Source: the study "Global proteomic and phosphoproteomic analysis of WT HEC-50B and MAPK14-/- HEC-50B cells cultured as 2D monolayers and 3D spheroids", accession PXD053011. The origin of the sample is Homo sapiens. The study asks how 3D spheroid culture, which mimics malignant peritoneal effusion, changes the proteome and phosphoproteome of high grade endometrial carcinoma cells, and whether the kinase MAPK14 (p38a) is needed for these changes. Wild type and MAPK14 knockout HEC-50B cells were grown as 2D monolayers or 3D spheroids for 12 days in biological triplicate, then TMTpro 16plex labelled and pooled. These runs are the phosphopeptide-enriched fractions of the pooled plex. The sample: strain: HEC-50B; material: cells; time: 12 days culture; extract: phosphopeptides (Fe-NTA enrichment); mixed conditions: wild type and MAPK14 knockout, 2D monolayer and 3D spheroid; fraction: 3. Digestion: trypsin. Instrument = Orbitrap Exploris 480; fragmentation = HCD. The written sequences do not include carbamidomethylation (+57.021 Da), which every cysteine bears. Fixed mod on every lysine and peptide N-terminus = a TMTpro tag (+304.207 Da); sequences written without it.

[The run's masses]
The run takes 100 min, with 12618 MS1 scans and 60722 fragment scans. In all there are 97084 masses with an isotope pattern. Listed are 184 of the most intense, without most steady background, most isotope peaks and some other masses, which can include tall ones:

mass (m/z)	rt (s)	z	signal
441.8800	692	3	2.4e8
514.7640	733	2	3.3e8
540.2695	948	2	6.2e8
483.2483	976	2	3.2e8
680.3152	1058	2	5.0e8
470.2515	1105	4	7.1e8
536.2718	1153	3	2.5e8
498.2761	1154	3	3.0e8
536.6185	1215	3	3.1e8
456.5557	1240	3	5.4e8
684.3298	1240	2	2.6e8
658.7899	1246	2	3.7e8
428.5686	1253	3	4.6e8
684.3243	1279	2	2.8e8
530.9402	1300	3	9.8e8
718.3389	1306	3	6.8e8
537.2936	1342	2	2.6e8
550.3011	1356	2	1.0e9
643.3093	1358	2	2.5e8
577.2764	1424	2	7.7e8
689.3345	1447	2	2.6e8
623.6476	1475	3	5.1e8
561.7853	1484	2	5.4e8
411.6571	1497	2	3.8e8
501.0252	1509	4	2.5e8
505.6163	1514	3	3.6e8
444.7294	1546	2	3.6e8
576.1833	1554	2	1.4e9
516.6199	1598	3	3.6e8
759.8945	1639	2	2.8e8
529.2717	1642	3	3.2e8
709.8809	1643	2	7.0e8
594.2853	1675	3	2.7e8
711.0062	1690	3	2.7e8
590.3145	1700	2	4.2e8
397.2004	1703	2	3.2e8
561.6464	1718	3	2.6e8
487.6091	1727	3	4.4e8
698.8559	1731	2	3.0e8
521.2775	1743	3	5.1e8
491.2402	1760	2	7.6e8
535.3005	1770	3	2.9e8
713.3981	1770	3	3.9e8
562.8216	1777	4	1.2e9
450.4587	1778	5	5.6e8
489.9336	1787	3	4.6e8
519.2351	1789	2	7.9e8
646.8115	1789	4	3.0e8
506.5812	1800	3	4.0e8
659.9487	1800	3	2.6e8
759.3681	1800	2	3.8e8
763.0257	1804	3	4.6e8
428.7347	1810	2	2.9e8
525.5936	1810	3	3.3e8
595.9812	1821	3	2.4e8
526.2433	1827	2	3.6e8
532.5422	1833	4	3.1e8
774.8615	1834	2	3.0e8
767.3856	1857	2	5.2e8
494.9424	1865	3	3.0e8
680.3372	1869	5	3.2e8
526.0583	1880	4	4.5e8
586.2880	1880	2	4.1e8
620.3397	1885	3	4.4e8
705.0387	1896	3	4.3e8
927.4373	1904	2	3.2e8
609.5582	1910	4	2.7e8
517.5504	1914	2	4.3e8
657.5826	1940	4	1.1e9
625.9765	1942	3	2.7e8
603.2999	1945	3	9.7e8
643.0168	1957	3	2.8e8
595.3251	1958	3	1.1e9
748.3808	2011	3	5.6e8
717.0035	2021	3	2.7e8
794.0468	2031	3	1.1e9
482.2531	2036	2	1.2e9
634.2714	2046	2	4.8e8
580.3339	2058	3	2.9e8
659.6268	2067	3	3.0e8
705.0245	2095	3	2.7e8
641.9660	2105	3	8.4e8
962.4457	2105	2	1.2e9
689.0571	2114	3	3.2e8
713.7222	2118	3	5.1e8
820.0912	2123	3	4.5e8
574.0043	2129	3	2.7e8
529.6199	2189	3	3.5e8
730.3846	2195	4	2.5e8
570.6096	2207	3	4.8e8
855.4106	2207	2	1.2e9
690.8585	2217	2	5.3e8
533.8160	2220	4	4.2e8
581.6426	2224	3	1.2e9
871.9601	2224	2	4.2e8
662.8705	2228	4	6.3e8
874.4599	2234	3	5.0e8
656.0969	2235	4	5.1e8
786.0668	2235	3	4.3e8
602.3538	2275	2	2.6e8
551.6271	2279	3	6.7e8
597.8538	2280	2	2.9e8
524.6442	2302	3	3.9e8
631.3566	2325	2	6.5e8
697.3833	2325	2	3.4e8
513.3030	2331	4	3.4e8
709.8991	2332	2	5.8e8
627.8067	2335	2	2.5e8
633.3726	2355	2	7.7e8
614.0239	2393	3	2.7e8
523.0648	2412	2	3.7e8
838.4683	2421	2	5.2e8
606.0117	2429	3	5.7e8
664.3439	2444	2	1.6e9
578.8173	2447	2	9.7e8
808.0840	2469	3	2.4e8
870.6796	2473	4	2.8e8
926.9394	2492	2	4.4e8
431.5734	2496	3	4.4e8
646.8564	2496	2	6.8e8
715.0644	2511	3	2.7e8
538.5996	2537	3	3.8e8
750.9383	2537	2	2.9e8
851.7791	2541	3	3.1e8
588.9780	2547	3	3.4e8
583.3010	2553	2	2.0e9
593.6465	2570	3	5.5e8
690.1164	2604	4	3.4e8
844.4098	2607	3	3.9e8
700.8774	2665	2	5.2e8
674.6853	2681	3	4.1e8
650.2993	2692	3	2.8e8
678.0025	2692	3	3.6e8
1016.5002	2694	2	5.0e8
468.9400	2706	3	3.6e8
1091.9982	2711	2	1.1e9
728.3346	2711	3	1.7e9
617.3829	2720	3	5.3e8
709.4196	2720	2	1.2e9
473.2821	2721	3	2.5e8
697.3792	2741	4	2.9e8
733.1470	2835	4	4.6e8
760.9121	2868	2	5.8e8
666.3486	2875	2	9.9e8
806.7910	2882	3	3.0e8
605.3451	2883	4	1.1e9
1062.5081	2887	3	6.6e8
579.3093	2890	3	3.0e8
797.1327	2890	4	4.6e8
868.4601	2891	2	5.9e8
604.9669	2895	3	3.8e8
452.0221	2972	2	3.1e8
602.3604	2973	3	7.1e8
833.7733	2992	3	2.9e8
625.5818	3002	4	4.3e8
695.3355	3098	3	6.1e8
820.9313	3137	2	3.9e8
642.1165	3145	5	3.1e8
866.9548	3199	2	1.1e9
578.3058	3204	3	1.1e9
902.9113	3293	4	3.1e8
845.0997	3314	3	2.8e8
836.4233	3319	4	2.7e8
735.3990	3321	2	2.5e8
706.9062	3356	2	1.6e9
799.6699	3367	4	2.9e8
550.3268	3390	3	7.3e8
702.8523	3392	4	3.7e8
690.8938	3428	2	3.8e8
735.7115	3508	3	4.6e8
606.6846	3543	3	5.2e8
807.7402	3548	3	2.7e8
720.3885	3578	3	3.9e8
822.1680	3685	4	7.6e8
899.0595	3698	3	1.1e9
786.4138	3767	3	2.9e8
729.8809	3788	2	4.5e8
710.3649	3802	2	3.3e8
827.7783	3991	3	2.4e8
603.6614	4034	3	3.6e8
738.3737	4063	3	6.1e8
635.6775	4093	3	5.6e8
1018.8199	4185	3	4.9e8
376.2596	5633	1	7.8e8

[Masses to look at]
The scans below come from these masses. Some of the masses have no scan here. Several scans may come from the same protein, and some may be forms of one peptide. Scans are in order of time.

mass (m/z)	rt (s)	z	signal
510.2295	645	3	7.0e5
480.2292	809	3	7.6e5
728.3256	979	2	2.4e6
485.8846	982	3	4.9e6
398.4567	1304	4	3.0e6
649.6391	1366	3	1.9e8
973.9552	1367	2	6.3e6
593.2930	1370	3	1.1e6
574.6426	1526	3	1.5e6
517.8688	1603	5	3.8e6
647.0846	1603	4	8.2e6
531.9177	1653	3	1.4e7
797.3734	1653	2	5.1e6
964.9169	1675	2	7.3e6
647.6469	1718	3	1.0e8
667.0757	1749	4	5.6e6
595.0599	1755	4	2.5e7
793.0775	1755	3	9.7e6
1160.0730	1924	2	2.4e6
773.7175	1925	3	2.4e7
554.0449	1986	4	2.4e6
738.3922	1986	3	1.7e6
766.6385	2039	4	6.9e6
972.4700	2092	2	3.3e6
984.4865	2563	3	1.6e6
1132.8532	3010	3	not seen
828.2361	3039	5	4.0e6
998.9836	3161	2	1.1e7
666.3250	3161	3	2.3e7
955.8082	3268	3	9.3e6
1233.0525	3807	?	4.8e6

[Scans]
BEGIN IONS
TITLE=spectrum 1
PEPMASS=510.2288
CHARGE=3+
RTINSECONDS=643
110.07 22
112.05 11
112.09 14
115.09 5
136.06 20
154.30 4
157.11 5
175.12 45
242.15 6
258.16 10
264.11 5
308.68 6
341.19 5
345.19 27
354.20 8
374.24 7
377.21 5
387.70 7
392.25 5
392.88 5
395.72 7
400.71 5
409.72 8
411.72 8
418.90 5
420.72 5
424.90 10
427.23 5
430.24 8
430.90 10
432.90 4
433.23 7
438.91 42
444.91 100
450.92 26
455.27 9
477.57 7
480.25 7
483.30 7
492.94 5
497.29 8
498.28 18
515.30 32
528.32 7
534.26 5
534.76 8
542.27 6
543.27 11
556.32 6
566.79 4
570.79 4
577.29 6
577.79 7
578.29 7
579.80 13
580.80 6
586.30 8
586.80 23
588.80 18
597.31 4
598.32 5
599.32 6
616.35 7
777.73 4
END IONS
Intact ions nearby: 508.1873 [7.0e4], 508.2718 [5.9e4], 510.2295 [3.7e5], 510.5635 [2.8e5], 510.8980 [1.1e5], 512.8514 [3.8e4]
Sequence: S[Phospho]HS[Phospho]HTPSRR (firm, 98%)
Peak identities: 175.12 = y1+, 515.30 = y4+, 258.16 = y4++, 616.35 = y5+, 308.68 = y5++, 377.21 = y6++, 157.11 = y1-H2O+, 497.29 = y4-H2O+, 498.28 = y4-NH3+, 599.32 = y5-NH3+, 411.72 = y7-H3PO4++, 480.25 = y8-H3PO4++, 477.57 = prec-H3PO4+++, 341.19 = PSR internal, 110.07 = immonium H, 112.09 = immonium R-NH3

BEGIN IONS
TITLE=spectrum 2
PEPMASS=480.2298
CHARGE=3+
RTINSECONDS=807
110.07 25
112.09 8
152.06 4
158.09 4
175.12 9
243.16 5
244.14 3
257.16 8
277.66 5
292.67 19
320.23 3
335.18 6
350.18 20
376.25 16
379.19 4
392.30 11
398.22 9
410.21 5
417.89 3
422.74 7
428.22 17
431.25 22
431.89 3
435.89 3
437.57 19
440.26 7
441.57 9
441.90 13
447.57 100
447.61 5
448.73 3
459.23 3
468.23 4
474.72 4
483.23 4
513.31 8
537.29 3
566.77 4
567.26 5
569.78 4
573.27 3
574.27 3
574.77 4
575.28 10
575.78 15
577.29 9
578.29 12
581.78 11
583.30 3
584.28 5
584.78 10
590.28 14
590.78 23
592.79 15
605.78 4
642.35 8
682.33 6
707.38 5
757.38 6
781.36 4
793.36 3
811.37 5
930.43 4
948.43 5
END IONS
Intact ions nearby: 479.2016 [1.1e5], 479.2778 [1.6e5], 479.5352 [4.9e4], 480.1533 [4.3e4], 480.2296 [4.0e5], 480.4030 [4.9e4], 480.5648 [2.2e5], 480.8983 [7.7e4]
Sequence: AHEDRPSS[Phospho]R (fair, 80%); AHEDRPS[Phospho]SR (speculative, 15%)
The fragments leave the site open.
Peak identities (top candidate): 175.12 = y1+, 376.25 = b1+, 513.31 = b2+, 257.16 = b2++, 642.35 = b3+, 757.38 = b4+, 379.19 = b4++, 158.09 = y1-NH3+, 244.14 = y2-H3PO4+, 428.22 = y4-H3PO4+, 292.67 = y5-H3PO4++, 350.18 = y6-H3PO4++, 483.23 = y8-H3PO4++, 448.73 = b5-NH3++, 447.57 = prec-H3PO4+++, 110.07 = immonium H, 112.09 = immonium R-NH3

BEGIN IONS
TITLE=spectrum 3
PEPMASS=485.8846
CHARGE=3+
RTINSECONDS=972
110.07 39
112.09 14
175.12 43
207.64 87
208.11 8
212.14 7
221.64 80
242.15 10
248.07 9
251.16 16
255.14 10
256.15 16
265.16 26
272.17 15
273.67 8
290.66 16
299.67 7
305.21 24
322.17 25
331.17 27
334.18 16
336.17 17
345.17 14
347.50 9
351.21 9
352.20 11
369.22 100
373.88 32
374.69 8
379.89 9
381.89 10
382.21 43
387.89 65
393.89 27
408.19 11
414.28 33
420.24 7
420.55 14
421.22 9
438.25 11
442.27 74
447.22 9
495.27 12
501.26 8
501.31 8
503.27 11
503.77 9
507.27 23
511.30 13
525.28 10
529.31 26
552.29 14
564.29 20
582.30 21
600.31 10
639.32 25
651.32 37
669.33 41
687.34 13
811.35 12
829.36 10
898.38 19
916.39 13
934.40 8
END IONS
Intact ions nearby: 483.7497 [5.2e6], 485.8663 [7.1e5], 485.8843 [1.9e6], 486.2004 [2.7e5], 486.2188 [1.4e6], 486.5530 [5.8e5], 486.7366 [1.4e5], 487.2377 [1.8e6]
Sequence: HSCSGSS[Phospho]PPR (good, 90%)
Peak identities: 175.12 = y1+, 272.17 = y2+, 369.22 = y3+, 442.27 = b1+, 221.64 = b1++, 529.31 = b2+, 265.16 = b2++, 345.17 = b3++, 255.14 = y2-NH3+, 351.21 = y3-H2O+, 352.20 = y3-NH3+, 438.25 = y4-H3PO4+, 525.28 = y5-H3PO4+, 582.30 = y6-H3PO4+, 669.33 = y7-H3PO4+, 829.36 = y8-H3PO4+, 916.39 = y9-H3PO4+, 511.30 = b2-H2O+, 256.15 = b2-H2O++, 336.17 = b3-H2O++, 408.19 = b5-H2O++, 414.28 = a1+, 501.31 = a2+, 248.07 = SC internal, 110.07 = immonium H, 112.09 = immonium R-NH3, 305.21 = whole tag

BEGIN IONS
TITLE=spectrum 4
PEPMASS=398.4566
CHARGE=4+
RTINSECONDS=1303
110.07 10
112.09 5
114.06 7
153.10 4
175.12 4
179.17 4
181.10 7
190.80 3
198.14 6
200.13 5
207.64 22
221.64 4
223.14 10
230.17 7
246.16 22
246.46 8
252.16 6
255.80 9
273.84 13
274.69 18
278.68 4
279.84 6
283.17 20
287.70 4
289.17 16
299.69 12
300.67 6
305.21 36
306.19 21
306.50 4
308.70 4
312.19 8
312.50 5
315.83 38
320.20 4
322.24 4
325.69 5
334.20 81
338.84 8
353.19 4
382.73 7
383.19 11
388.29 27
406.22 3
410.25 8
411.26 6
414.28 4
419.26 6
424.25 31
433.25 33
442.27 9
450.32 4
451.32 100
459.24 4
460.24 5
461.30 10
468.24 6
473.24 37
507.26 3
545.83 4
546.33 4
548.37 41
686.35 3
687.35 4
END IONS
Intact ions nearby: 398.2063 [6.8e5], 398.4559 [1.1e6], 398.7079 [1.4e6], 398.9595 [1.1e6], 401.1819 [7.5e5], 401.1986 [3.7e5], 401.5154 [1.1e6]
Sequence: HRS[Phospho]PT[Phospho]PK (firm, 99%)
Peak identities: 451.32 = y1+, 548.37 = y2+, 274.69 = y2++, 442.27 = b1+, 221.64 = b1++, 299.69 = b2++, 200.13 = b2+++, 383.19 = b3++, 255.80 = b3+++, 334.20 = b3-H3PO4++, 382.73 = b4-H3PO4++, 473.24 = b5-H3PO4++, 414.28 = a1+, 110.07 = immonium H, 112.09 = immonium R-NH3, 305.21 = whole tag

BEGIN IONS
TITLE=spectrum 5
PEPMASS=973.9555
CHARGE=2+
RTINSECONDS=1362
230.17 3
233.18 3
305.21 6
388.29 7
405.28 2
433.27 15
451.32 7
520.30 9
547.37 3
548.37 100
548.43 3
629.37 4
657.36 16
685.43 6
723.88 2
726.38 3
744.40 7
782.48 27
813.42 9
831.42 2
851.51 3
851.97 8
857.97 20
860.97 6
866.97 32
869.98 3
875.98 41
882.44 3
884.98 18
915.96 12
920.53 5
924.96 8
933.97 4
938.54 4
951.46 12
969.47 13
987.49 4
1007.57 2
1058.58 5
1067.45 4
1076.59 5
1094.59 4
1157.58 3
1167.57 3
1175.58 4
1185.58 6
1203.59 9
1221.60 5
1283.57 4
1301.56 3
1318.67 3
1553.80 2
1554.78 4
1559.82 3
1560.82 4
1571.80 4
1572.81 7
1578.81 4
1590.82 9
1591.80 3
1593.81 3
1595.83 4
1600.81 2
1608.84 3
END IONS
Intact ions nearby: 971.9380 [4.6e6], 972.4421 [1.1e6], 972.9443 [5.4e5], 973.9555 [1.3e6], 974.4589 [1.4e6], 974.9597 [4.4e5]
Sequence: QSHSS[Phospho]SS[Phospho]PHPK (tentative, 55%); QSHSSS[Phospho]S[Phospho]PHPK (speculative, 35%); QSHSS[Phospho]S[Phospho]SPHPK (speculative, 5%)
The fragments leave the site open.
Peak identities (top candidate): 451.32 = y1+, 548.37 = y2+, 685.43 = y3+, 782.48 = y4+, 433.27 = b1+, 520.30 = b2+, 657.36 = b3+, 744.40 = b4+, 851.51 = y5-H3PO4+, 938.54 = y6-H3PO4+, 726.38 = b4-H2O+, 813.42 = b5-H3PO4+, 1067.45 = b7-H3PO4+, 1301.56 = b9-H3PO4+, 405.28 = a1+, 629.37 = a3+, 924.96 = prec-H3PO4++, 305.21 = whole tag

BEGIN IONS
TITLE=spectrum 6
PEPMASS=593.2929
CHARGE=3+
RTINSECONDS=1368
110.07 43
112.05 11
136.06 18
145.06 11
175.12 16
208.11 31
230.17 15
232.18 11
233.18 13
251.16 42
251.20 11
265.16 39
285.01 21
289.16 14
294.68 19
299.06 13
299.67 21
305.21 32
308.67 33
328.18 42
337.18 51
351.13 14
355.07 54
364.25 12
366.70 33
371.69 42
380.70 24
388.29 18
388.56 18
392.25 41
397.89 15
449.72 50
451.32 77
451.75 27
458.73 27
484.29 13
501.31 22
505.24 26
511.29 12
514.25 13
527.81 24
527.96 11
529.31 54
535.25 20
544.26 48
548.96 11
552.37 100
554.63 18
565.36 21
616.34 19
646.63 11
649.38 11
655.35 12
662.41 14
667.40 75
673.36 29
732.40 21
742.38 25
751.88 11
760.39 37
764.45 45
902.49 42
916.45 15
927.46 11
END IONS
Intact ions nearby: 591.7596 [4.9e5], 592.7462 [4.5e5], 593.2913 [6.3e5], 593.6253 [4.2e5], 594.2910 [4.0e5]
Sequence: SHSGSSS[Phospho]PDTK (fair, 70%); SHSGSS[Phospho]SPDTK (speculative, 25%)
The fragments leave the site open.
Peak identities (top candidate): 451.32 = y1+, 552.37 = y2+, 667.40 = y3+, 764.45 = y4+, 392.25 = b1+, 529.31 = b2+, 265.16 = b2++, 616.34 = b3+, 308.67 = b3++, 673.36 = b4+, 337.18 = b4++, 760.39 = b5+, 380.70 = b5++, 649.38 = y3-H2O+, 544.26 = y7-H2O++, 511.29 = b2-H2O+, 299.67 = b3-H2O++, 655.35 = b4-H2O+, 328.18 = b4-H2O++, 742.38 = b5-H2O+, 371.69 = b5-H2O++, 916.45 = b7-H3PO4+, 458.73 = b7-H3PO4++, 364.25 = a1+, 501.31 = a2+, 732.40 = a5+, 145.06 = SG internal, 110.07 = immonium H, 305.21 = whole tag

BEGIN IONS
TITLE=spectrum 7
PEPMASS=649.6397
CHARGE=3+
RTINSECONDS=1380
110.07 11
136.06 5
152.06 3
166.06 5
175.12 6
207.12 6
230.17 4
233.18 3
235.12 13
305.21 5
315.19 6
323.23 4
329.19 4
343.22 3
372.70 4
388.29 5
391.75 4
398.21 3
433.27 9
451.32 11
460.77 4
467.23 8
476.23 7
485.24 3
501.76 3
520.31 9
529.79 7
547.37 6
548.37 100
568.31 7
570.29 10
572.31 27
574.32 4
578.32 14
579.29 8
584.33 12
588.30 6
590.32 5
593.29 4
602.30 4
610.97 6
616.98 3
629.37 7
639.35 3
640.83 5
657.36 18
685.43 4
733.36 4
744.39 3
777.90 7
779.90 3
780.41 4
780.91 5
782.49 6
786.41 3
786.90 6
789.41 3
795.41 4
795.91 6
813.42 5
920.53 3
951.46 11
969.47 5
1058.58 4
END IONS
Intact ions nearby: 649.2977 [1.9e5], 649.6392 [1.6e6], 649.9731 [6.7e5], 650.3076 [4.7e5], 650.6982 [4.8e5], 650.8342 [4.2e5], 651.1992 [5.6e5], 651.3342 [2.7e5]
Sequence: QSHSS[Phospho]SS[Phospho]PHPK (fair, 65%); QSHSSS[Phospho]S[Phospho]PHPK (speculative, 20%); QSHSS[Phospho]S[Phospho]SPHPK (speculative, 15%)
The fragments leave the site open.
Peak identities (top candidate): 451.32 = y1+, 548.37 = y2+, 685.43 = y3+, 343.22 = y3++, 782.49 = y4+, 391.75 = y4++, 433.27 = b1+, 520.31 = b2+, 657.36 = b3+, 329.19 = b3++, 744.39 = b4+, 372.70 = b4++, 639.35 = b3-H2O+, 813.42 = b5-H3PO4+, 629.37 = a3+, 616.98 = prec-H3PO4+++, 207.12 = PH-CO internal, 235.12 = PH internal, 110.07 = immonium H, 305.21 = whole tag

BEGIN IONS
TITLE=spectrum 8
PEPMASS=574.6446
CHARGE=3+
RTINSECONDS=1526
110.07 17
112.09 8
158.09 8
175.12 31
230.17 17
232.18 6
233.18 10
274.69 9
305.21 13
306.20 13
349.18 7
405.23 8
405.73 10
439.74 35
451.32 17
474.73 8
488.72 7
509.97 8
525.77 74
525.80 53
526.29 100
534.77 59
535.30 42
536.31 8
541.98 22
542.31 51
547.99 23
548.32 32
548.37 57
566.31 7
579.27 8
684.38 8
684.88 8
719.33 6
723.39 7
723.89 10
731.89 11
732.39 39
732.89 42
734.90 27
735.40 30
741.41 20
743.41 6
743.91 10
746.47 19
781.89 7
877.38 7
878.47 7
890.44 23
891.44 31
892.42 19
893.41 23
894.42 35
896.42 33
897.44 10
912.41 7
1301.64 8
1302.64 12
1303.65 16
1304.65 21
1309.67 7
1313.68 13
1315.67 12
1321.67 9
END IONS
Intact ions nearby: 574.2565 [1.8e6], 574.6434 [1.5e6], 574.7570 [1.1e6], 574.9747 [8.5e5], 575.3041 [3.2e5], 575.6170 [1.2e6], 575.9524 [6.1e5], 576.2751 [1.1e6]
Sequence: SSSSRS[Phospho]PTPK (good, 95%)
Peak identities: 451.32 = y1+, 548.37 = y2+, 274.69 = y2++, 746.47 = y4+, 535.30 = y6++, 566.31 = b3+, 405.23 = b5++, 488.72 = b6++, 878.47 = b6-H3PO4+, 439.74 = b6-H3PO4++, 112.09 = immonium R-NH3, 305.21 = whole tag

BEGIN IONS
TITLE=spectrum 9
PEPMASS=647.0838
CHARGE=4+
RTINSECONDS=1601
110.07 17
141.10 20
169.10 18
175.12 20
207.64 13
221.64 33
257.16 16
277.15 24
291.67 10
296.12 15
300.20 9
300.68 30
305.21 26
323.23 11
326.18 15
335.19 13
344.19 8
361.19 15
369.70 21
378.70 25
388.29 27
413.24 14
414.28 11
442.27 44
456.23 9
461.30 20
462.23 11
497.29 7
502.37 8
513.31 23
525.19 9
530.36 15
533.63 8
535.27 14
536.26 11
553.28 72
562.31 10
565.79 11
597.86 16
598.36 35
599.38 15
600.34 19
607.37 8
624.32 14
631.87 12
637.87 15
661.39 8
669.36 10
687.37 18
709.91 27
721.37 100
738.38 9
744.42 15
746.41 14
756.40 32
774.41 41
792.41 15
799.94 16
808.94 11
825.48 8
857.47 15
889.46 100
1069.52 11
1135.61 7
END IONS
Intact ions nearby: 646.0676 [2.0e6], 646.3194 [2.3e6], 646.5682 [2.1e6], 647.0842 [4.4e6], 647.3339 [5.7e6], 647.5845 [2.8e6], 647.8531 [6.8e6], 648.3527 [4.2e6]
Sequence: HASSSPES[Phospho]PKPAPAPGSHR (firm, 99%)
Peak identities: 175.12 = y1+, 456.23 = y4+, 553.28 = y5+, 277.15 = y5++, 624.32 = y6+, 721.37 = y7+, 361.19 = y7++, 792.41 = y8+, 889.46 = y9+, 661.39 = y10++, 709.91 = y11++, 442.27 = b1+, 221.64 = b1++, 513.31 = b2+, 257.16 = b2++, 600.34 = b3+, 300.68 = b3++, 687.37 = b4+, 344.19 = b4++, 774.41 = b5+, 536.26 = y5-NH3+, 744.42 = y12-H3PO4++, 808.94 = y13-H3PO4++, 857.47 = y14-H3PO4++, 291.67 = b3-H2O++, 669.36 = b4-H2O+, 335.19 = b4-H2O++, 756.40 = b5-H2O+, 378.70 = b5-H2O++, 1069.52 = b8-H3PO4+, 799.94 = b10-H3PO4++, 414.28 = a1+, 746.41 = a5+, 141.10 = PA-CO internal, 169.10 = PA internal, 502.37 = PK-CO internal, 530.36 = PK internal, 110.07 = immonium H, 305.21 = whole tag

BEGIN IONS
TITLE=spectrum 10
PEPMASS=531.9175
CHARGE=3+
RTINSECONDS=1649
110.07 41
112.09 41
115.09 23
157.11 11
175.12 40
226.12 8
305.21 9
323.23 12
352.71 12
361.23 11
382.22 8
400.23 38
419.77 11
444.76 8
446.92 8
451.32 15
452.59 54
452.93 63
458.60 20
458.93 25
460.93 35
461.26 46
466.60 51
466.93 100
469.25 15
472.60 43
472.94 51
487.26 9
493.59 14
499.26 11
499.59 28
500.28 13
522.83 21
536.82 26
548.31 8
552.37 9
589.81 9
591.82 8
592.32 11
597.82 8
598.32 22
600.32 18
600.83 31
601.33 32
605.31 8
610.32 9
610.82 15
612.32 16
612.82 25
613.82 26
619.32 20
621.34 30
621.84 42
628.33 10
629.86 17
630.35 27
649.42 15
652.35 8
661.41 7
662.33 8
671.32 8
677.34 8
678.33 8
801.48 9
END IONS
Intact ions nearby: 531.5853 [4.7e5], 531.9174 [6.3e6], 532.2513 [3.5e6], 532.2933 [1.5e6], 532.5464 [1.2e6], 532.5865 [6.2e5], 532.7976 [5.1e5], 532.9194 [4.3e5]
Sequence: WGRS[Phospho]RS[Phospho]PQR (good, 90%)
Peak identities: 175.12 = y1+, 400.23 = y3+, 548.31 = b2+, 352.71 = b3++, 157.11 = y1-H2O+, 382.22 = y3-H2O+, 469.25 = y4-H3PO4+, 499.26 = prec-H3PO4+++, 112.09 = immonium R-NH3, 305.21 = whole tag

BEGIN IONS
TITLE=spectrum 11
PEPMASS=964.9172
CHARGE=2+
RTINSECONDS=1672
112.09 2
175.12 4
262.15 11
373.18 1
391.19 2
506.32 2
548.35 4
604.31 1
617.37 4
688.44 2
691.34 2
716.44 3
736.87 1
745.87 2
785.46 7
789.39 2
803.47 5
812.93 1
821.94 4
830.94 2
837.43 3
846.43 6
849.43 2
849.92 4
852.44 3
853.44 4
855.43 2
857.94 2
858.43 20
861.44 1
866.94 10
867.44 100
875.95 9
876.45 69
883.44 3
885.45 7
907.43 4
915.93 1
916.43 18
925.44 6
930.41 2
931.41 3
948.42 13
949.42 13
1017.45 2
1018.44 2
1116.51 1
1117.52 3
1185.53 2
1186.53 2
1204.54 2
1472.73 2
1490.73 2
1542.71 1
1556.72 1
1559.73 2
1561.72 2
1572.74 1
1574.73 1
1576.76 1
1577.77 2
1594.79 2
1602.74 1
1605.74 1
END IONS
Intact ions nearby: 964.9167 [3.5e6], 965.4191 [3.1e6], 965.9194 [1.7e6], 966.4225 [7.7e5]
Sequence: SRS[Phospho]VS[Phospho]PCSNVESR (fair, 75%); S[Phospho]RSVS[Phospho]PCSNVESR (speculative, 10%)
The fragments leave the site open.
Peak identities (top candidate): 175.12 = y1+, 262.15 = y2+, 391.19 = y3+, 604.31 = y5+, 691.34 = y6+, 948.42 = y8+, 548.35 = b2+, 373.18 = y3-H2O+, 930.41 = y8-H2O+, 1017.45 = y9-H3PO4+, 1116.51 = y10-H3PO4+, 617.37 = b3-H3PO4+, 716.44 = b4-H3PO4+, 883.44 = b5-H3PO4+, 915.93 = prec-H3PO4++, 112.09 = immonium R-NH3, 949.42 = y8+ iso1, 1018.44 = y9-H3PO4+ iso1

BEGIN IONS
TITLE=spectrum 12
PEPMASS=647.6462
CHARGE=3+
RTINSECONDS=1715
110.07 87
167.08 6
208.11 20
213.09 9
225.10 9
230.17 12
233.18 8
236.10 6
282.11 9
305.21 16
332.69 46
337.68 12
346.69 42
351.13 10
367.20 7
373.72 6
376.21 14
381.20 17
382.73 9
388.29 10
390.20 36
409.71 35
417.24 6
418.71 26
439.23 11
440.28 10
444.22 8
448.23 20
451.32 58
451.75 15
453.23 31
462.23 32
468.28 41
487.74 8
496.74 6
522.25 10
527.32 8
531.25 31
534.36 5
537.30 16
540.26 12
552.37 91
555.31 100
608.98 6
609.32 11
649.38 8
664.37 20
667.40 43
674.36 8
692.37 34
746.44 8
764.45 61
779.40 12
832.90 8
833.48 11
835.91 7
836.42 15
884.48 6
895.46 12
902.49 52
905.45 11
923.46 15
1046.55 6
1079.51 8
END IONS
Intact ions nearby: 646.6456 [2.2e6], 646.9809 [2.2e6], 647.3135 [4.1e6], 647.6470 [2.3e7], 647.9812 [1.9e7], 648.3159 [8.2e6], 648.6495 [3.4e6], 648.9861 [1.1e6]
Sequence: YSHSGSSS[Phospho]PDTK (fair, 75%); YSHSGSS[Phospho]SPDTK (speculative, 20%)
The fragments leave the site open.
Peak identities (top candidate): 451.32 = y1+, 552.37 = y2+, 667.40 = y3+, 764.45 = y4+, 382.73 = y4++, 468.28 = b1+, 555.31 = b2+, 692.37 = b3+, 346.69 = b3++, 779.40 = b4+, 390.20 = b4++, 836.42 = b5+, 418.71 = b5++, 923.46 = b6+, 462.23 = b6++, 534.36 = y2-H2O+, 649.38 = y3-H2O+, 746.44 = y4-H2O+, 373.72 = y4-H2O++, 417.24 = y5-H3PO4++, 537.30 = b2-H2O+, 674.36 = b3-H2O+, 337.68 = b3-H2O++, 381.20 = b4-H2O++, 409.71 = b5-H2O++, 905.45 = b6-H2O+, 453.23 = b6-H2O++, 496.74 = b7-H2O++, 1079.51 = b8-H3PO4+, 540.26 = b8-H3PO4++, 440.28 = a1+, 527.32 = a2+, 664.37 = a3+, 895.46 = a6+, 213.09 = PD internal, 225.10 = SH internal, 110.07 = immonium H, 305.21 = whole tag

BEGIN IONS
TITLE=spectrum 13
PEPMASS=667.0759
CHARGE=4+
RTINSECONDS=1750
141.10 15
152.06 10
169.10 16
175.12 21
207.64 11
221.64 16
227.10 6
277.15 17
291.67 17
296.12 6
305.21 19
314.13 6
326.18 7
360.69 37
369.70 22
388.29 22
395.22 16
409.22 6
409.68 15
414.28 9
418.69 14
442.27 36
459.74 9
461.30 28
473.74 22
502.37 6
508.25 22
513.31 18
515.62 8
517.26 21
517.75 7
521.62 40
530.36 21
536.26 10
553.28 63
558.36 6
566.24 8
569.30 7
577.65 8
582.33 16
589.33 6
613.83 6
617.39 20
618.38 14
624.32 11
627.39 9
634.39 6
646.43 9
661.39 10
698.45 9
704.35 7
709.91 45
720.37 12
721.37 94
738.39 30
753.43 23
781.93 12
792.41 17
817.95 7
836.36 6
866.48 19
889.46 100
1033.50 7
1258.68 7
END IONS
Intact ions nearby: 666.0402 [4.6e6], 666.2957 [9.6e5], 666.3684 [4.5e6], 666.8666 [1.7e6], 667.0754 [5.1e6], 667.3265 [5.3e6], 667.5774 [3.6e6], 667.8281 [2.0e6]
Compared with scan 9, the neutral mass is about 79.97 Da heavier. The peaks in common include scan 9's y5+, y5++, y6+, y7+, y8+, y9+, y10++ and y11++.
Sequence: HAS[Phospho]SS[Phospho]PESPKPAPAPGSHR (good, 85%); HAS[Phospho]S[Phospho]SPESPKPAPAPGSHR (speculative, 10%); HASS[Phospho]S[Phospho]PESPKPAPAPGSHR (speculative, 5%)
The fragments leave the site open.
Peak identities (top candidate): 175.12 = y1+, 553.28 = y5+, 277.15 = y5++, 624.32 = y6+, 721.37 = y7+, 792.41 = y8+, 889.46 = y9+, 661.39 = y10++, 709.91 = y11++, 753.43 = y12++, 817.95 = y13++, 866.48 = y14++, 442.27 = b1+, 221.64 = b1++, 513.31 = b2+, 536.26 = y5-NH3+, 704.35 = y7-NH3+, 582.33 = b3-H3PO4+, 291.67 = b3-H3PO4++, 836.36 = b5-H3PO4+, 418.69 = b5-H3PO4++, 414.28 = a1+, 141.10 = PA-CO internal, 169.10 = PA internal, 227.10 = PE internal, 296.12 = PES-H2O internal, 314.13 = PES internal, 502.37 = PK-CO internal, 530.36 = PK internal, 617.39 = SPK internal, 698.45 = PKPA internal, 305.21 = whole tag

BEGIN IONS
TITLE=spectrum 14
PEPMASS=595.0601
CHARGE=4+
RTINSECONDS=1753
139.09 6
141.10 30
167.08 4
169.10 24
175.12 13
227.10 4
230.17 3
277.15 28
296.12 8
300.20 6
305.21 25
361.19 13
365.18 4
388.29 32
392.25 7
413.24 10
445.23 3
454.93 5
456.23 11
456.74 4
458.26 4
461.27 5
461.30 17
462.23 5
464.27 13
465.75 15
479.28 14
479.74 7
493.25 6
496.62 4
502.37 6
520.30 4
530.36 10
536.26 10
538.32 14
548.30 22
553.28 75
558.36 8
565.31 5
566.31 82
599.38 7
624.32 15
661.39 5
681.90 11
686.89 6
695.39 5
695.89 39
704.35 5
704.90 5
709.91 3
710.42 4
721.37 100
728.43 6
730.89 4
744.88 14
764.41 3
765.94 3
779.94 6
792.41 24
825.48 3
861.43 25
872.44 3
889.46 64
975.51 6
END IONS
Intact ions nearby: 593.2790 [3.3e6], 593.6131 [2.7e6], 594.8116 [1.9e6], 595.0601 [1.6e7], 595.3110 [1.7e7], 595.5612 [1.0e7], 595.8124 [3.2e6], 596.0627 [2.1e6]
Against scan 9, the neutral mass is about 208.09 Da lighter. The peaks in common include that scan's y5+, y5++, y6+, y7+, y7++, y9+, y10++ and y11++. Shifted by that mass: that scan's b3+ to 392.25 (b1+ here), b4+ to 479.28 (b2+ here), b5+ to 566.31 (b3+ here).
Sequence: SSSPES[Phospho]PKPAPAPGSHR (firm, 98%)
Peak identities: 175.12 = y1+, 456.23 = y4+, 553.28 = y5+, 277.15 = y5++, 624.32 = y6+, 721.37 = y7+, 361.19 = y7++, 889.46 = y9+, 445.23 = y9++, 661.39 = y10++, 709.91 = y11++, 392.25 = b1+, 479.28 = b2+, 566.31 = b3+, 792.41 = b5+, 744.88 = b8++, 536.26 = y5-NH3+, 704.35 = y7-NH3+, 872.44 = y9-NH3+, 461.27 = b2-H2O+, 548.30 = b3-H2O+, 861.43 = b6-H3PO4+, 695.89 = b8-H3PO4++, 779.94 = b10-H3PO4++, 538.32 = a3+, 764.41 = a5+, 141.10 = PA-CO internal, 169.10 = PA internal, 227.10 = PE internal, 502.37 = PK-CO internal, 530.36 = PK internal, 305.21 = whole tag, 710.42 = y11++ iso1

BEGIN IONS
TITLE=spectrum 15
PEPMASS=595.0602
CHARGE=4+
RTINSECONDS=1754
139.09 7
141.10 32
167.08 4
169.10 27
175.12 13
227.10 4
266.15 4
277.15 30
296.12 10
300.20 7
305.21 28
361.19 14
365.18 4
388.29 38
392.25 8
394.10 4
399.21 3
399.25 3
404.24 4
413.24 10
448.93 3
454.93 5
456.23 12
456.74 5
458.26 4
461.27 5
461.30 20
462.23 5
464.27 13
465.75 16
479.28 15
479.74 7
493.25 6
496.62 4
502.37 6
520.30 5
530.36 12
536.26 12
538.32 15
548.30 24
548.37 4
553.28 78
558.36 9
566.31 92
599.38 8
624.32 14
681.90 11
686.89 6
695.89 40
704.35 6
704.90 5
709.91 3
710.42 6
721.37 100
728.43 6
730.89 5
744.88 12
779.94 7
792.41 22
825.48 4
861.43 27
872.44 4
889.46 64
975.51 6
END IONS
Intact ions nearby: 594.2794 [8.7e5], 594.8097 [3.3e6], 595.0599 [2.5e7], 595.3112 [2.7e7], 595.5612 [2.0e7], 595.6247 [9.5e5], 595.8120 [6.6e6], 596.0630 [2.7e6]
The same precursor as scan 14 and at about the same time. Shared peaks include scan 14's y4+, y5+, y5++, y6+, y7+, y7++, y9+ and y11++.
Sequence: SSSPES[Phospho]PKPAPAPGSHR (firm, 98%)
Peak identities: 175.12 = y1+, 399.21 = y3+, 456.23 = y4+, 553.28 = y5+, 277.15 = y5++, 624.32 = y6+, 721.37 = y7+, 361.19 = y7++, 889.46 = y9+, 709.91 = y11++, 392.25 = b1+, 479.28 = b2+, 566.31 = b3+, 792.41 = b5+, 744.88 = b8++, 536.26 = y5-NH3+, 704.35 = y7-NH3+, 872.44 = y9-NH3+, 461.27 = b2-H2O+, 548.30 = b3-H2O+, 861.43 = b6-H3PO4+, 695.89 = b8-H3PO4++, 779.94 = b10-H3PO4++, 538.32 = a3+, 141.10 = PA-CO internal, 169.10 = PA internal, 227.10 = PE internal, 266.15 = PAP internal, 394.10 = PES[Phospho] internal, 502.37 = PK-CO internal, 530.36 = PK internal, 305.21 = whole tag, 710.42 = y11++ iso1

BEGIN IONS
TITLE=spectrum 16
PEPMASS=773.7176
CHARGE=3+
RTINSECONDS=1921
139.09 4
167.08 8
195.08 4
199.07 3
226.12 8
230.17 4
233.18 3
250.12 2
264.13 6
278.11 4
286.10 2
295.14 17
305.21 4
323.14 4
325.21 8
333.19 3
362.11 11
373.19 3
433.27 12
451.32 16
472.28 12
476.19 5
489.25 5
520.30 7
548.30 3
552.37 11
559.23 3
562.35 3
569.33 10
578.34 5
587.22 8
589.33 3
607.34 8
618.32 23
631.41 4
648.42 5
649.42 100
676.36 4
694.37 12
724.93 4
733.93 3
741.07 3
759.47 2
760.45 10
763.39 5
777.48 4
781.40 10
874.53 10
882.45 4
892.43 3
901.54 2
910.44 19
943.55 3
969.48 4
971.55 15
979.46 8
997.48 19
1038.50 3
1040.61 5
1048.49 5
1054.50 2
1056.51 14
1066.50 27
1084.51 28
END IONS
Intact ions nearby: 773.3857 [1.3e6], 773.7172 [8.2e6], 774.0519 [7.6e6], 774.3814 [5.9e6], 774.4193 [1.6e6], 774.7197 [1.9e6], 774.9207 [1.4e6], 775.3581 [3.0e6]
Sequence: QSSSSESSPPS[Phospho]PQPTK (firm, 99%)
Peak identities: 451.32 = y1+, 552.37 = y2+, 649.42 = y3+, 325.21 = y3++, 777.48 = y4+, 874.53 = y5+, 618.32 = y8++, 433.27 = b1+, 520.30 = b2+, 607.34 = b3+, 694.37 = b4+, 781.40 = b5+, 910.44 = b6+, 997.48 = b7+, 1084.51 = b8+, 631.41 = y3-H2O+, 759.47 = y4-H2O+, 760.45 = y4-NH3+, 943.55 = y6-H3PO4+, 472.28 = y6-H3PO4++, 1040.61 = y7-H3PO4+, 569.33 = y8-H3PO4++, 589.33 = b3-H2O+, 676.36 = b4-H2O+, 763.39 = b5-H2O+, 892.43 = b6-H2O+, 979.46 = b7-H2O+, 1066.50 = b8-H2O+, 882.45 = a6+, 969.48 = a7+, 1056.51 = a8+, 226.12 = PQ internal, 362.11 = PPS[Phospho] internal, 587.22 = PPS[Phospho]PQ internal, 305.21 = whole tag

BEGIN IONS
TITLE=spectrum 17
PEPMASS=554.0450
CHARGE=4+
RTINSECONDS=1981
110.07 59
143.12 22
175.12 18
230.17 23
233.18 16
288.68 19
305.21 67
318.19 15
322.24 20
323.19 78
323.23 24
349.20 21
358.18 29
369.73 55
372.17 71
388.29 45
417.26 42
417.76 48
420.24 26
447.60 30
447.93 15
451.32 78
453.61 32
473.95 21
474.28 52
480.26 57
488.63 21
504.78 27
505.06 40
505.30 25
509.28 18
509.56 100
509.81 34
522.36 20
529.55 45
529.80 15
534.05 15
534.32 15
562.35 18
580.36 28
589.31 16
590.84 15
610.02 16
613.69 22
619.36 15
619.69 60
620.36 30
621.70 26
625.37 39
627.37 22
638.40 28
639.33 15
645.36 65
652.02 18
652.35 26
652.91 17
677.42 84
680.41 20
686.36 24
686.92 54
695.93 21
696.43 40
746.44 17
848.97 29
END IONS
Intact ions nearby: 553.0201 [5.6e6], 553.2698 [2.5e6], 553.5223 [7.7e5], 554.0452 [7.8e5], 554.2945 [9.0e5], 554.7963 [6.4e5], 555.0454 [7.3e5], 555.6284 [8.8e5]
Sequence: DRS[Phospho]PPKS[Phospho]PEK (firm, 99%)
Peak identities: 451.32 = y1+, 580.36 = y2+, 677.42 = y3+, 420.24 = b1+, 288.68 = b2++, 372.17 = b3++, 562.35 = y2-H2O+, 746.44 = y4-H3PO4+, 638.40 = y6-H3PO4++, 686.92 = y7-H3PO4++, 645.36 = b3-H3PO4+, 323.19 = b3-H3PO4++, 529.55 = prec-H3PO4++++, 305.21 = whole tag, 529.80 = prec-H3PO4++++ iso1

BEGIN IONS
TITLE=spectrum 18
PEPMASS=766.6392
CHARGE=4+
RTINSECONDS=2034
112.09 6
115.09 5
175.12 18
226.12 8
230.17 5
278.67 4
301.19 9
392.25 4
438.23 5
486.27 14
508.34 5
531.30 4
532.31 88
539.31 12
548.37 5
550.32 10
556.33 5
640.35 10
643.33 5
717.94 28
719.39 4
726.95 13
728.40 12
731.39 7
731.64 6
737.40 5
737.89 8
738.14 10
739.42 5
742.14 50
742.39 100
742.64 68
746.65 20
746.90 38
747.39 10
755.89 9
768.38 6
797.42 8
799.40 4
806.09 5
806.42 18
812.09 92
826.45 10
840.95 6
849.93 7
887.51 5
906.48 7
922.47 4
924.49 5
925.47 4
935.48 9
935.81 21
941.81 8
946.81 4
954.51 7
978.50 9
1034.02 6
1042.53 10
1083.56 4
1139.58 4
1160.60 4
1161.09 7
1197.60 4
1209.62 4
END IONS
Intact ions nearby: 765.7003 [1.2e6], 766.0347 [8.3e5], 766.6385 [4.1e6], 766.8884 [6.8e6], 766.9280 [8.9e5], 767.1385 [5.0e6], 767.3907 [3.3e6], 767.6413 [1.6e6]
Sequence: SGT[Phospho]PPRQGSITSPQANEQSVTPQRR (fair, 80%); S[Phospho]GTPPRQGSITSPQANEQSVTPQRR (speculative, 10%); SGTPPRQGS[Phospho]ITSPQANEQSVTPQRR (speculative, 5%)
The fragments leave the site open.
Peak identities (top candidate): 175.12 = y1+, 556.33 = y4+, 278.67 = y4++, 486.27 = y8++, 643.33 = y11++, 755.89 = y13++, 799.40 = y14++, 849.93 = y15++, 906.48 = y16++, 978.50 = y18++, 1042.53 = y19++, 747.39 = y20+++, 812.09 = y22+++, 392.25 = b1+, 539.31 = y4-NH3+, 640.35 = y5-NH3+, 739.42 = y6-NH3+, 826.45 = y7-NH3+, 954.51 = y8-NH3+, 1083.56 = y9-NH3+, 1197.60 = y10-NH3+, 1034.02 = y19-NH3++, 1160.60 = y21-NH3++, 532.31 = b3-H3PO4+, 728.40 = b12-H3PO4++, 768.38 = b12-H2O++, 840.95 = b14-H3PO4++, 742.14 = prec-H3PO4++++, 226.12 = PQ internal, 112.09 = immonium R-NH3, 742.39 = prec-H3PO4++++ iso1, 742.64 = prec-H3PO4++++ iso2, 1161.09 = y21-NH3++ iso1

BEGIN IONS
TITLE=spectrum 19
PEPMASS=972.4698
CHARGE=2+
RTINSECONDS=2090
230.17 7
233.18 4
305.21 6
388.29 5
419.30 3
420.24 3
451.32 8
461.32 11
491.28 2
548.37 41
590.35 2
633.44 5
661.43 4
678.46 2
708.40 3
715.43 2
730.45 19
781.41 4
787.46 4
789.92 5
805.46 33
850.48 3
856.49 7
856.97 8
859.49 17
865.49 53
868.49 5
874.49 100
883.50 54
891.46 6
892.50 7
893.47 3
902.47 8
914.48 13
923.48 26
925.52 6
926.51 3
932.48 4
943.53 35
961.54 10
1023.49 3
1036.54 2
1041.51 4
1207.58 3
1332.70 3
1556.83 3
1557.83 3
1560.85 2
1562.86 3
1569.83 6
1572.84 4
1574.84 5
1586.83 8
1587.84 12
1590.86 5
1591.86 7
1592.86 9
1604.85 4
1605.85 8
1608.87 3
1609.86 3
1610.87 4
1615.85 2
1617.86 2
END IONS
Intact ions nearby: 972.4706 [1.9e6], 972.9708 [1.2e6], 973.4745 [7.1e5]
Sequence: RSLS[Phospho]GS[Phospho]SPCPK (fair, 65%); RSLS[Phospho]GSS[Phospho]PCPK (speculative, 20%); RSLSGS[Phospho]S[Phospho]PCPK (speculative, 10%)
The fragments leave the site open.
Peak identities (top candidate): 451.32 = y1+, 548.37 = y2+, 708.40 = y3+, 805.46 = y4+, 461.32 = b1+, 661.43 = b3+, 730.45 = b4-H3PO4+, 1041.51 = b7-H3PO4+, 633.44 = a3+, 923.48 = prec-H3PO4++, 305.21 = whole tag

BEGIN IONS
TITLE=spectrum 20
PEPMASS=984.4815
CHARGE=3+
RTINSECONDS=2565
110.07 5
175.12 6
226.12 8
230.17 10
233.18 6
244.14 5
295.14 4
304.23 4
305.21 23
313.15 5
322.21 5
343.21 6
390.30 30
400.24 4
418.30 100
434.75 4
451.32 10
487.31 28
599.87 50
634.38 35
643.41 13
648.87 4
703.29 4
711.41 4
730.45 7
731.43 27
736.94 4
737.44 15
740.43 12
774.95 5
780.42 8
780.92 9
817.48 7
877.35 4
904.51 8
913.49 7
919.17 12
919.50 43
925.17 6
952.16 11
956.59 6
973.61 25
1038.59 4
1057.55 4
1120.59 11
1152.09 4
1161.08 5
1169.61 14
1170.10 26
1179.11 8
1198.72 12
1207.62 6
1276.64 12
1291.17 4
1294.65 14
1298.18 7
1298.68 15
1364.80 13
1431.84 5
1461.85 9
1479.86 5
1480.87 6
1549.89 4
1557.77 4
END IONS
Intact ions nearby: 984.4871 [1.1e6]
Sequence: LPQSSSSESSPPS[Phospho]PQPTKVS[Phospho]R (fair, 70%); LPQSSSSESS[Phospho]PPSPQPTKVS[Phospho]R (speculative, 25%)
The fragments leave the site open.
Peak identities (top candidate): 175.12 = y1+, 648.87 = y8++, 418.30 = b1+, 643.41 = b3+, 730.45 = b4+, 817.48 = b5+, 904.51 = b6+, 1120.59 = b8+, 1207.62 = b9+, 1294.65 = b10+, 244.14 = y2-H3PO4+, 343.21 = y3-H3PO4+, 973.61 = y6-H3PO4+, 487.31 = y6-H3PO4++, 1198.72 = y8-H3PO4+, 599.87 = y8-H3PO4++, 780.42 = y11-H3PO4++, 1276.64 = b10-H2O+, 1557.77 = b13-H3PO4+, 390.30 = a1+, 226.12 = PQ internal, 295.14 = PQS-H2O internal, 313.15 = PQS internal, 305.21 = whole tag, 780.92 = y11-H3PO4++ iso1

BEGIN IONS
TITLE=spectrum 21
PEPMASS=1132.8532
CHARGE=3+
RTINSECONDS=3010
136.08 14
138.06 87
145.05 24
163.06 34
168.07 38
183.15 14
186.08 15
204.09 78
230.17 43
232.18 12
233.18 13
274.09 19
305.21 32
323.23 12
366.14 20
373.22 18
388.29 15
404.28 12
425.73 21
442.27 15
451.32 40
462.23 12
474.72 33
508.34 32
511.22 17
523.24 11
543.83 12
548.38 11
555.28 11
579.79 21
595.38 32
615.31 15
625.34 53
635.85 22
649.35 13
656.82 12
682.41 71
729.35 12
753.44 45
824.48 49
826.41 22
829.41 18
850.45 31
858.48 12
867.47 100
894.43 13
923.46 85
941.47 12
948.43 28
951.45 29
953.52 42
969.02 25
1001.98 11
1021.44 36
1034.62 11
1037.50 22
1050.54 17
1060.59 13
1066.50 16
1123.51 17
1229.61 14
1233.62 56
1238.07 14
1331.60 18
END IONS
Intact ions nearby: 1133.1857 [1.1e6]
Sequence: HGGS[Phospho]PQPLAT[Phospho]TPLSQEPVNPPSEAS[Phospho]PTR (tentative, 40%); HGGS[Phospho]PQPLATT[Phospho]PLSQEPVNPPSEAS[Phospho]PTR (speculative, 25%); HGGS[Phospho]PQPLAT[Phospho]TPLSQEPVNPPS[Phospho]EASPTR (speculative, 10%); HGGS[Phospho]PQPLATTPLS[Phospho]QEPVNPPSEAS[Phospho]PTR (speculative, 10%); something else (speculative, 15%)
The fragments leave the site open.
Peak identities (top candidate): 373.22 = y3+, 1021.44 = y9+, 511.22 = y9++, 1331.60 = y12+, 442.27 = b1+, 948.43 = b6+, 474.72 = b6++, 523.24 = b7++, 579.79 = b8++, 1229.61 = b9+, 615.31 = b9++, 729.35 = y7-H3PO4+, 826.41 = y8-H3PO4+, 923.46 = y9-H3PO4+, 462.23 = y9-H3PO4++, 1037.50 = y10-H3PO4+, 1233.62 = y12-H3PO4+, 625.34 = b4-H3PO4+, 850.45 = b6-H3PO4+, 425.73 = b6-H3PO4++, 1060.59 = b8-H3PO4+, 656.82 = b10-H3PO4++, 366.14 = LAT[Phospho] internal, 555.28 = PLSQE internal, 305.21 = whole tag

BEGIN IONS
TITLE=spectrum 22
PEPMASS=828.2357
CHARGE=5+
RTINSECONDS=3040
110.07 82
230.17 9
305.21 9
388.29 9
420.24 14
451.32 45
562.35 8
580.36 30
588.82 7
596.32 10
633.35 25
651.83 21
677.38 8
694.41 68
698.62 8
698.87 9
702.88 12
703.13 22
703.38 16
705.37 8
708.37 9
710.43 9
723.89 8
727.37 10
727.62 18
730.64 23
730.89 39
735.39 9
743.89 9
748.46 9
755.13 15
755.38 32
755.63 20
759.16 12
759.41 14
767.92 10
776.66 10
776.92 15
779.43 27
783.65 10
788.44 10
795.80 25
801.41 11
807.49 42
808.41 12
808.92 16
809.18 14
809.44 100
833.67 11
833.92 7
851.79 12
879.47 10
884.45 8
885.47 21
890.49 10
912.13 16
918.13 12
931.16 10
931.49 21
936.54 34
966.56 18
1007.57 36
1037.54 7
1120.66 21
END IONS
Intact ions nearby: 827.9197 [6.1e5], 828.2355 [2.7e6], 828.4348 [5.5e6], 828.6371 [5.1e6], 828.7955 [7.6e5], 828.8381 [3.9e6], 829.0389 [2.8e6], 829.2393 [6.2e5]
Sequence: DVNPGGKEET[Phospho]PGQRPAVTETHQLAELNEK (fair, 80%); something else (speculative, 20%)
Peak identities: 451.32 = y1+, 580.36 = y2+, 694.41 = y3+, 807.49 = y4+, 936.54 = y5+, 1007.57 = y6+, 1120.66 = y7+, 420.24 = b1+, 633.35 = b3+, 767.92 = b9++, 884.45 = b19+++, 918.13 = b20+++, 562.35 = y2-H2O+, 677.38 = y3-NH3+, 759.41 = b9-NH3++, 809.44 = b10-H3PO4++, 110.07 = immonium H, 305.21 = whole tag

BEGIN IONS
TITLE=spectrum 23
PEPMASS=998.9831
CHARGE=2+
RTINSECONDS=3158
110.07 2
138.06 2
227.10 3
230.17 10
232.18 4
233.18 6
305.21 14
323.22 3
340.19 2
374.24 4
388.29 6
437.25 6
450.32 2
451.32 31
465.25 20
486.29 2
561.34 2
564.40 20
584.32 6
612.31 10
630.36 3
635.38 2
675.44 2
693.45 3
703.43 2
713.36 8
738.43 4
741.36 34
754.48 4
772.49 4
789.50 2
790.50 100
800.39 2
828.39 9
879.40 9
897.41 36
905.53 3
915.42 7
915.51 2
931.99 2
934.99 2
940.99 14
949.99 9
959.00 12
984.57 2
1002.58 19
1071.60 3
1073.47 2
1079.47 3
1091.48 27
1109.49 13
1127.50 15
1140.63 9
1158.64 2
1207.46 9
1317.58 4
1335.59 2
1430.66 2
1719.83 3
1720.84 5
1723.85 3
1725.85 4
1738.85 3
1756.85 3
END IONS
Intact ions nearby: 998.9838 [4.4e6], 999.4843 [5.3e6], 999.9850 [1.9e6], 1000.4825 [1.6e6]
Sequence: CFESS[Phospho]PDPELK (firm, 99%)
Peak identities: 451.32 = y1+, 564.40 = y2+, 693.45 = y3+, 790.50 = y4+, 905.53 = y5+, 1002.58 = y6+, 465.25 = b1+, 612.31 = b2+, 741.36 = b3+, 828.39 = b4+, 1207.46 = b7+, 675.44 = y3-H2O+, 772.49 = y4-H2O+, 984.57 = y6-H2O+, 1071.60 = y7-H3PO4+, 1158.64 = y8-H3PO4+, 897.41 = b5-H3PO4+, 1109.49 = b7-H3PO4+, 1335.59 = b9-H3PO4+, 437.25 = a1+, 584.32 = a2+, 713.36 = a3+, 800.39 = a4+, 949.99 = prec-H3PO4++, 227.10 = PE internal, 340.19 = PEL internal, 305.21 = whole tag

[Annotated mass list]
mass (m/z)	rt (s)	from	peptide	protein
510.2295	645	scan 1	S[Phospho]HS[Phospho]HTPSRR	SRRM2
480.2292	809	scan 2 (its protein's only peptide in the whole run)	AHEDRPSS[Phospho]R (site uncertain)	KIRREL1 (rests on one peptide)
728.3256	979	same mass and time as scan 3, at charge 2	HSCSGSS[Phospho]PPR	SRRM2
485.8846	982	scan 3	HSCSGSS[Phospho]PPR	SRRM2
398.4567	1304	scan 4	HRS[Phospho]PT[Phospho]PK	SRRM2
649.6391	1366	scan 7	QSHSS[Phospho]SS[Phospho]PHPK (site uncertain)	SRRM2
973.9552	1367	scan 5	QSHSS[Phospho]SS[Phospho]PHPK (site uncertain)	SRRM2
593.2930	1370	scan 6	SHSGSSS[Phospho]PDTK (site uncertain)	SRRM2
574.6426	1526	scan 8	SSSSRS[Phospho]PTPK	SRRM2
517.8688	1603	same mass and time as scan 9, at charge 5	HASSSPES[Phospho]PKPAPAPGSHR	SRRM2
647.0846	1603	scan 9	HASSSPES[Phospho]PKPAPAPGSHR	SRRM2
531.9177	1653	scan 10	WGRS[Phospho]RS[Phospho]PQR	SRRM2
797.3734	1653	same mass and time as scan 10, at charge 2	WGRS[Phospho]RS[Phospho]PQR	SRRM2
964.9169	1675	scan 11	SRS[Phospho]VS[Phospho]PCSNVESR (site uncertain)	SRRM2
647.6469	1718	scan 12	YSHSGSSS[Phospho]PDTK (site uncertain)	SRRM2
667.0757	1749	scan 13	HAS[Phospho]SS[Phospho]PESPKPAPAPGSHR (site uncertain)	SRRM2
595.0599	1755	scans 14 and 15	SSSPES[Phospho]PKPAPAPGSHR	SRRM2
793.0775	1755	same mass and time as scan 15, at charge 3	SSSPES[Phospho]PKPAPAPGSHR	SRRM2
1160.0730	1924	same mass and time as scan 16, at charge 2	QSSSSESSPPS[Phospho]PQPTK	SRRM2
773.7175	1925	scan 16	QSSSSESSPPS[Phospho]PQPTK	SRRM2
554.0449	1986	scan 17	DRS[Phospho]PPKS[Phospho]PEK	SRRM2
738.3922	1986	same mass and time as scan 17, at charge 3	DRS[Phospho]PPKS[Phospho]PEK	SRRM2
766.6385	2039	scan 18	SGT[Phospho]PPRQGSITSPQANEQSVTPQRR (site uncertain)	SRRM2
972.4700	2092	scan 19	RSLS[Phospho]GS[Phospho]SPCPK (site uncertain)	SRRM2
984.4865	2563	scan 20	LPQSSSSESSPPS[Phospho]PQPTKVS[Phospho]R (site uncertain)	SRRM2
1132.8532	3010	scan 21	HGGS[Phospho]PQPLAT[Phospho]TPLSQEPVNPPSEAS[Phospho]PTR (only a guess)	SRRM2, if the peptide is right
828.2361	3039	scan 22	DVNPGGKEET[Phospho]PGQRPAVTETHQLAELNEK (uncertain)	SRRM2, if the peptide is right
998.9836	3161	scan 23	CFESS[Phospho]PDPELK	SRRM2
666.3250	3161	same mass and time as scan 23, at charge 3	CFESS[Phospho]PDPELK	SRRM2
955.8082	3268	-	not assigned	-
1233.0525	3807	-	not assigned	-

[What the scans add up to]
- Scans 1, 3, 4, 5, 6, 7, 8, 9, 10, 11, 12, 13, 14, 15, 16, 17, 18, 19, 20 and 23: 17 peptides of Serine/arginine repetitive matrix protein 2 (SRRM2, Q9UQ35). These scans cover residues 177-186, 229-235, 402-451, 472-480, 522-530, 777-787, 833-843, 846-870, 872-882, 889-898, 950-962 and 967-978 of its 2752 residues. Scans 21 and 22 may belong here too.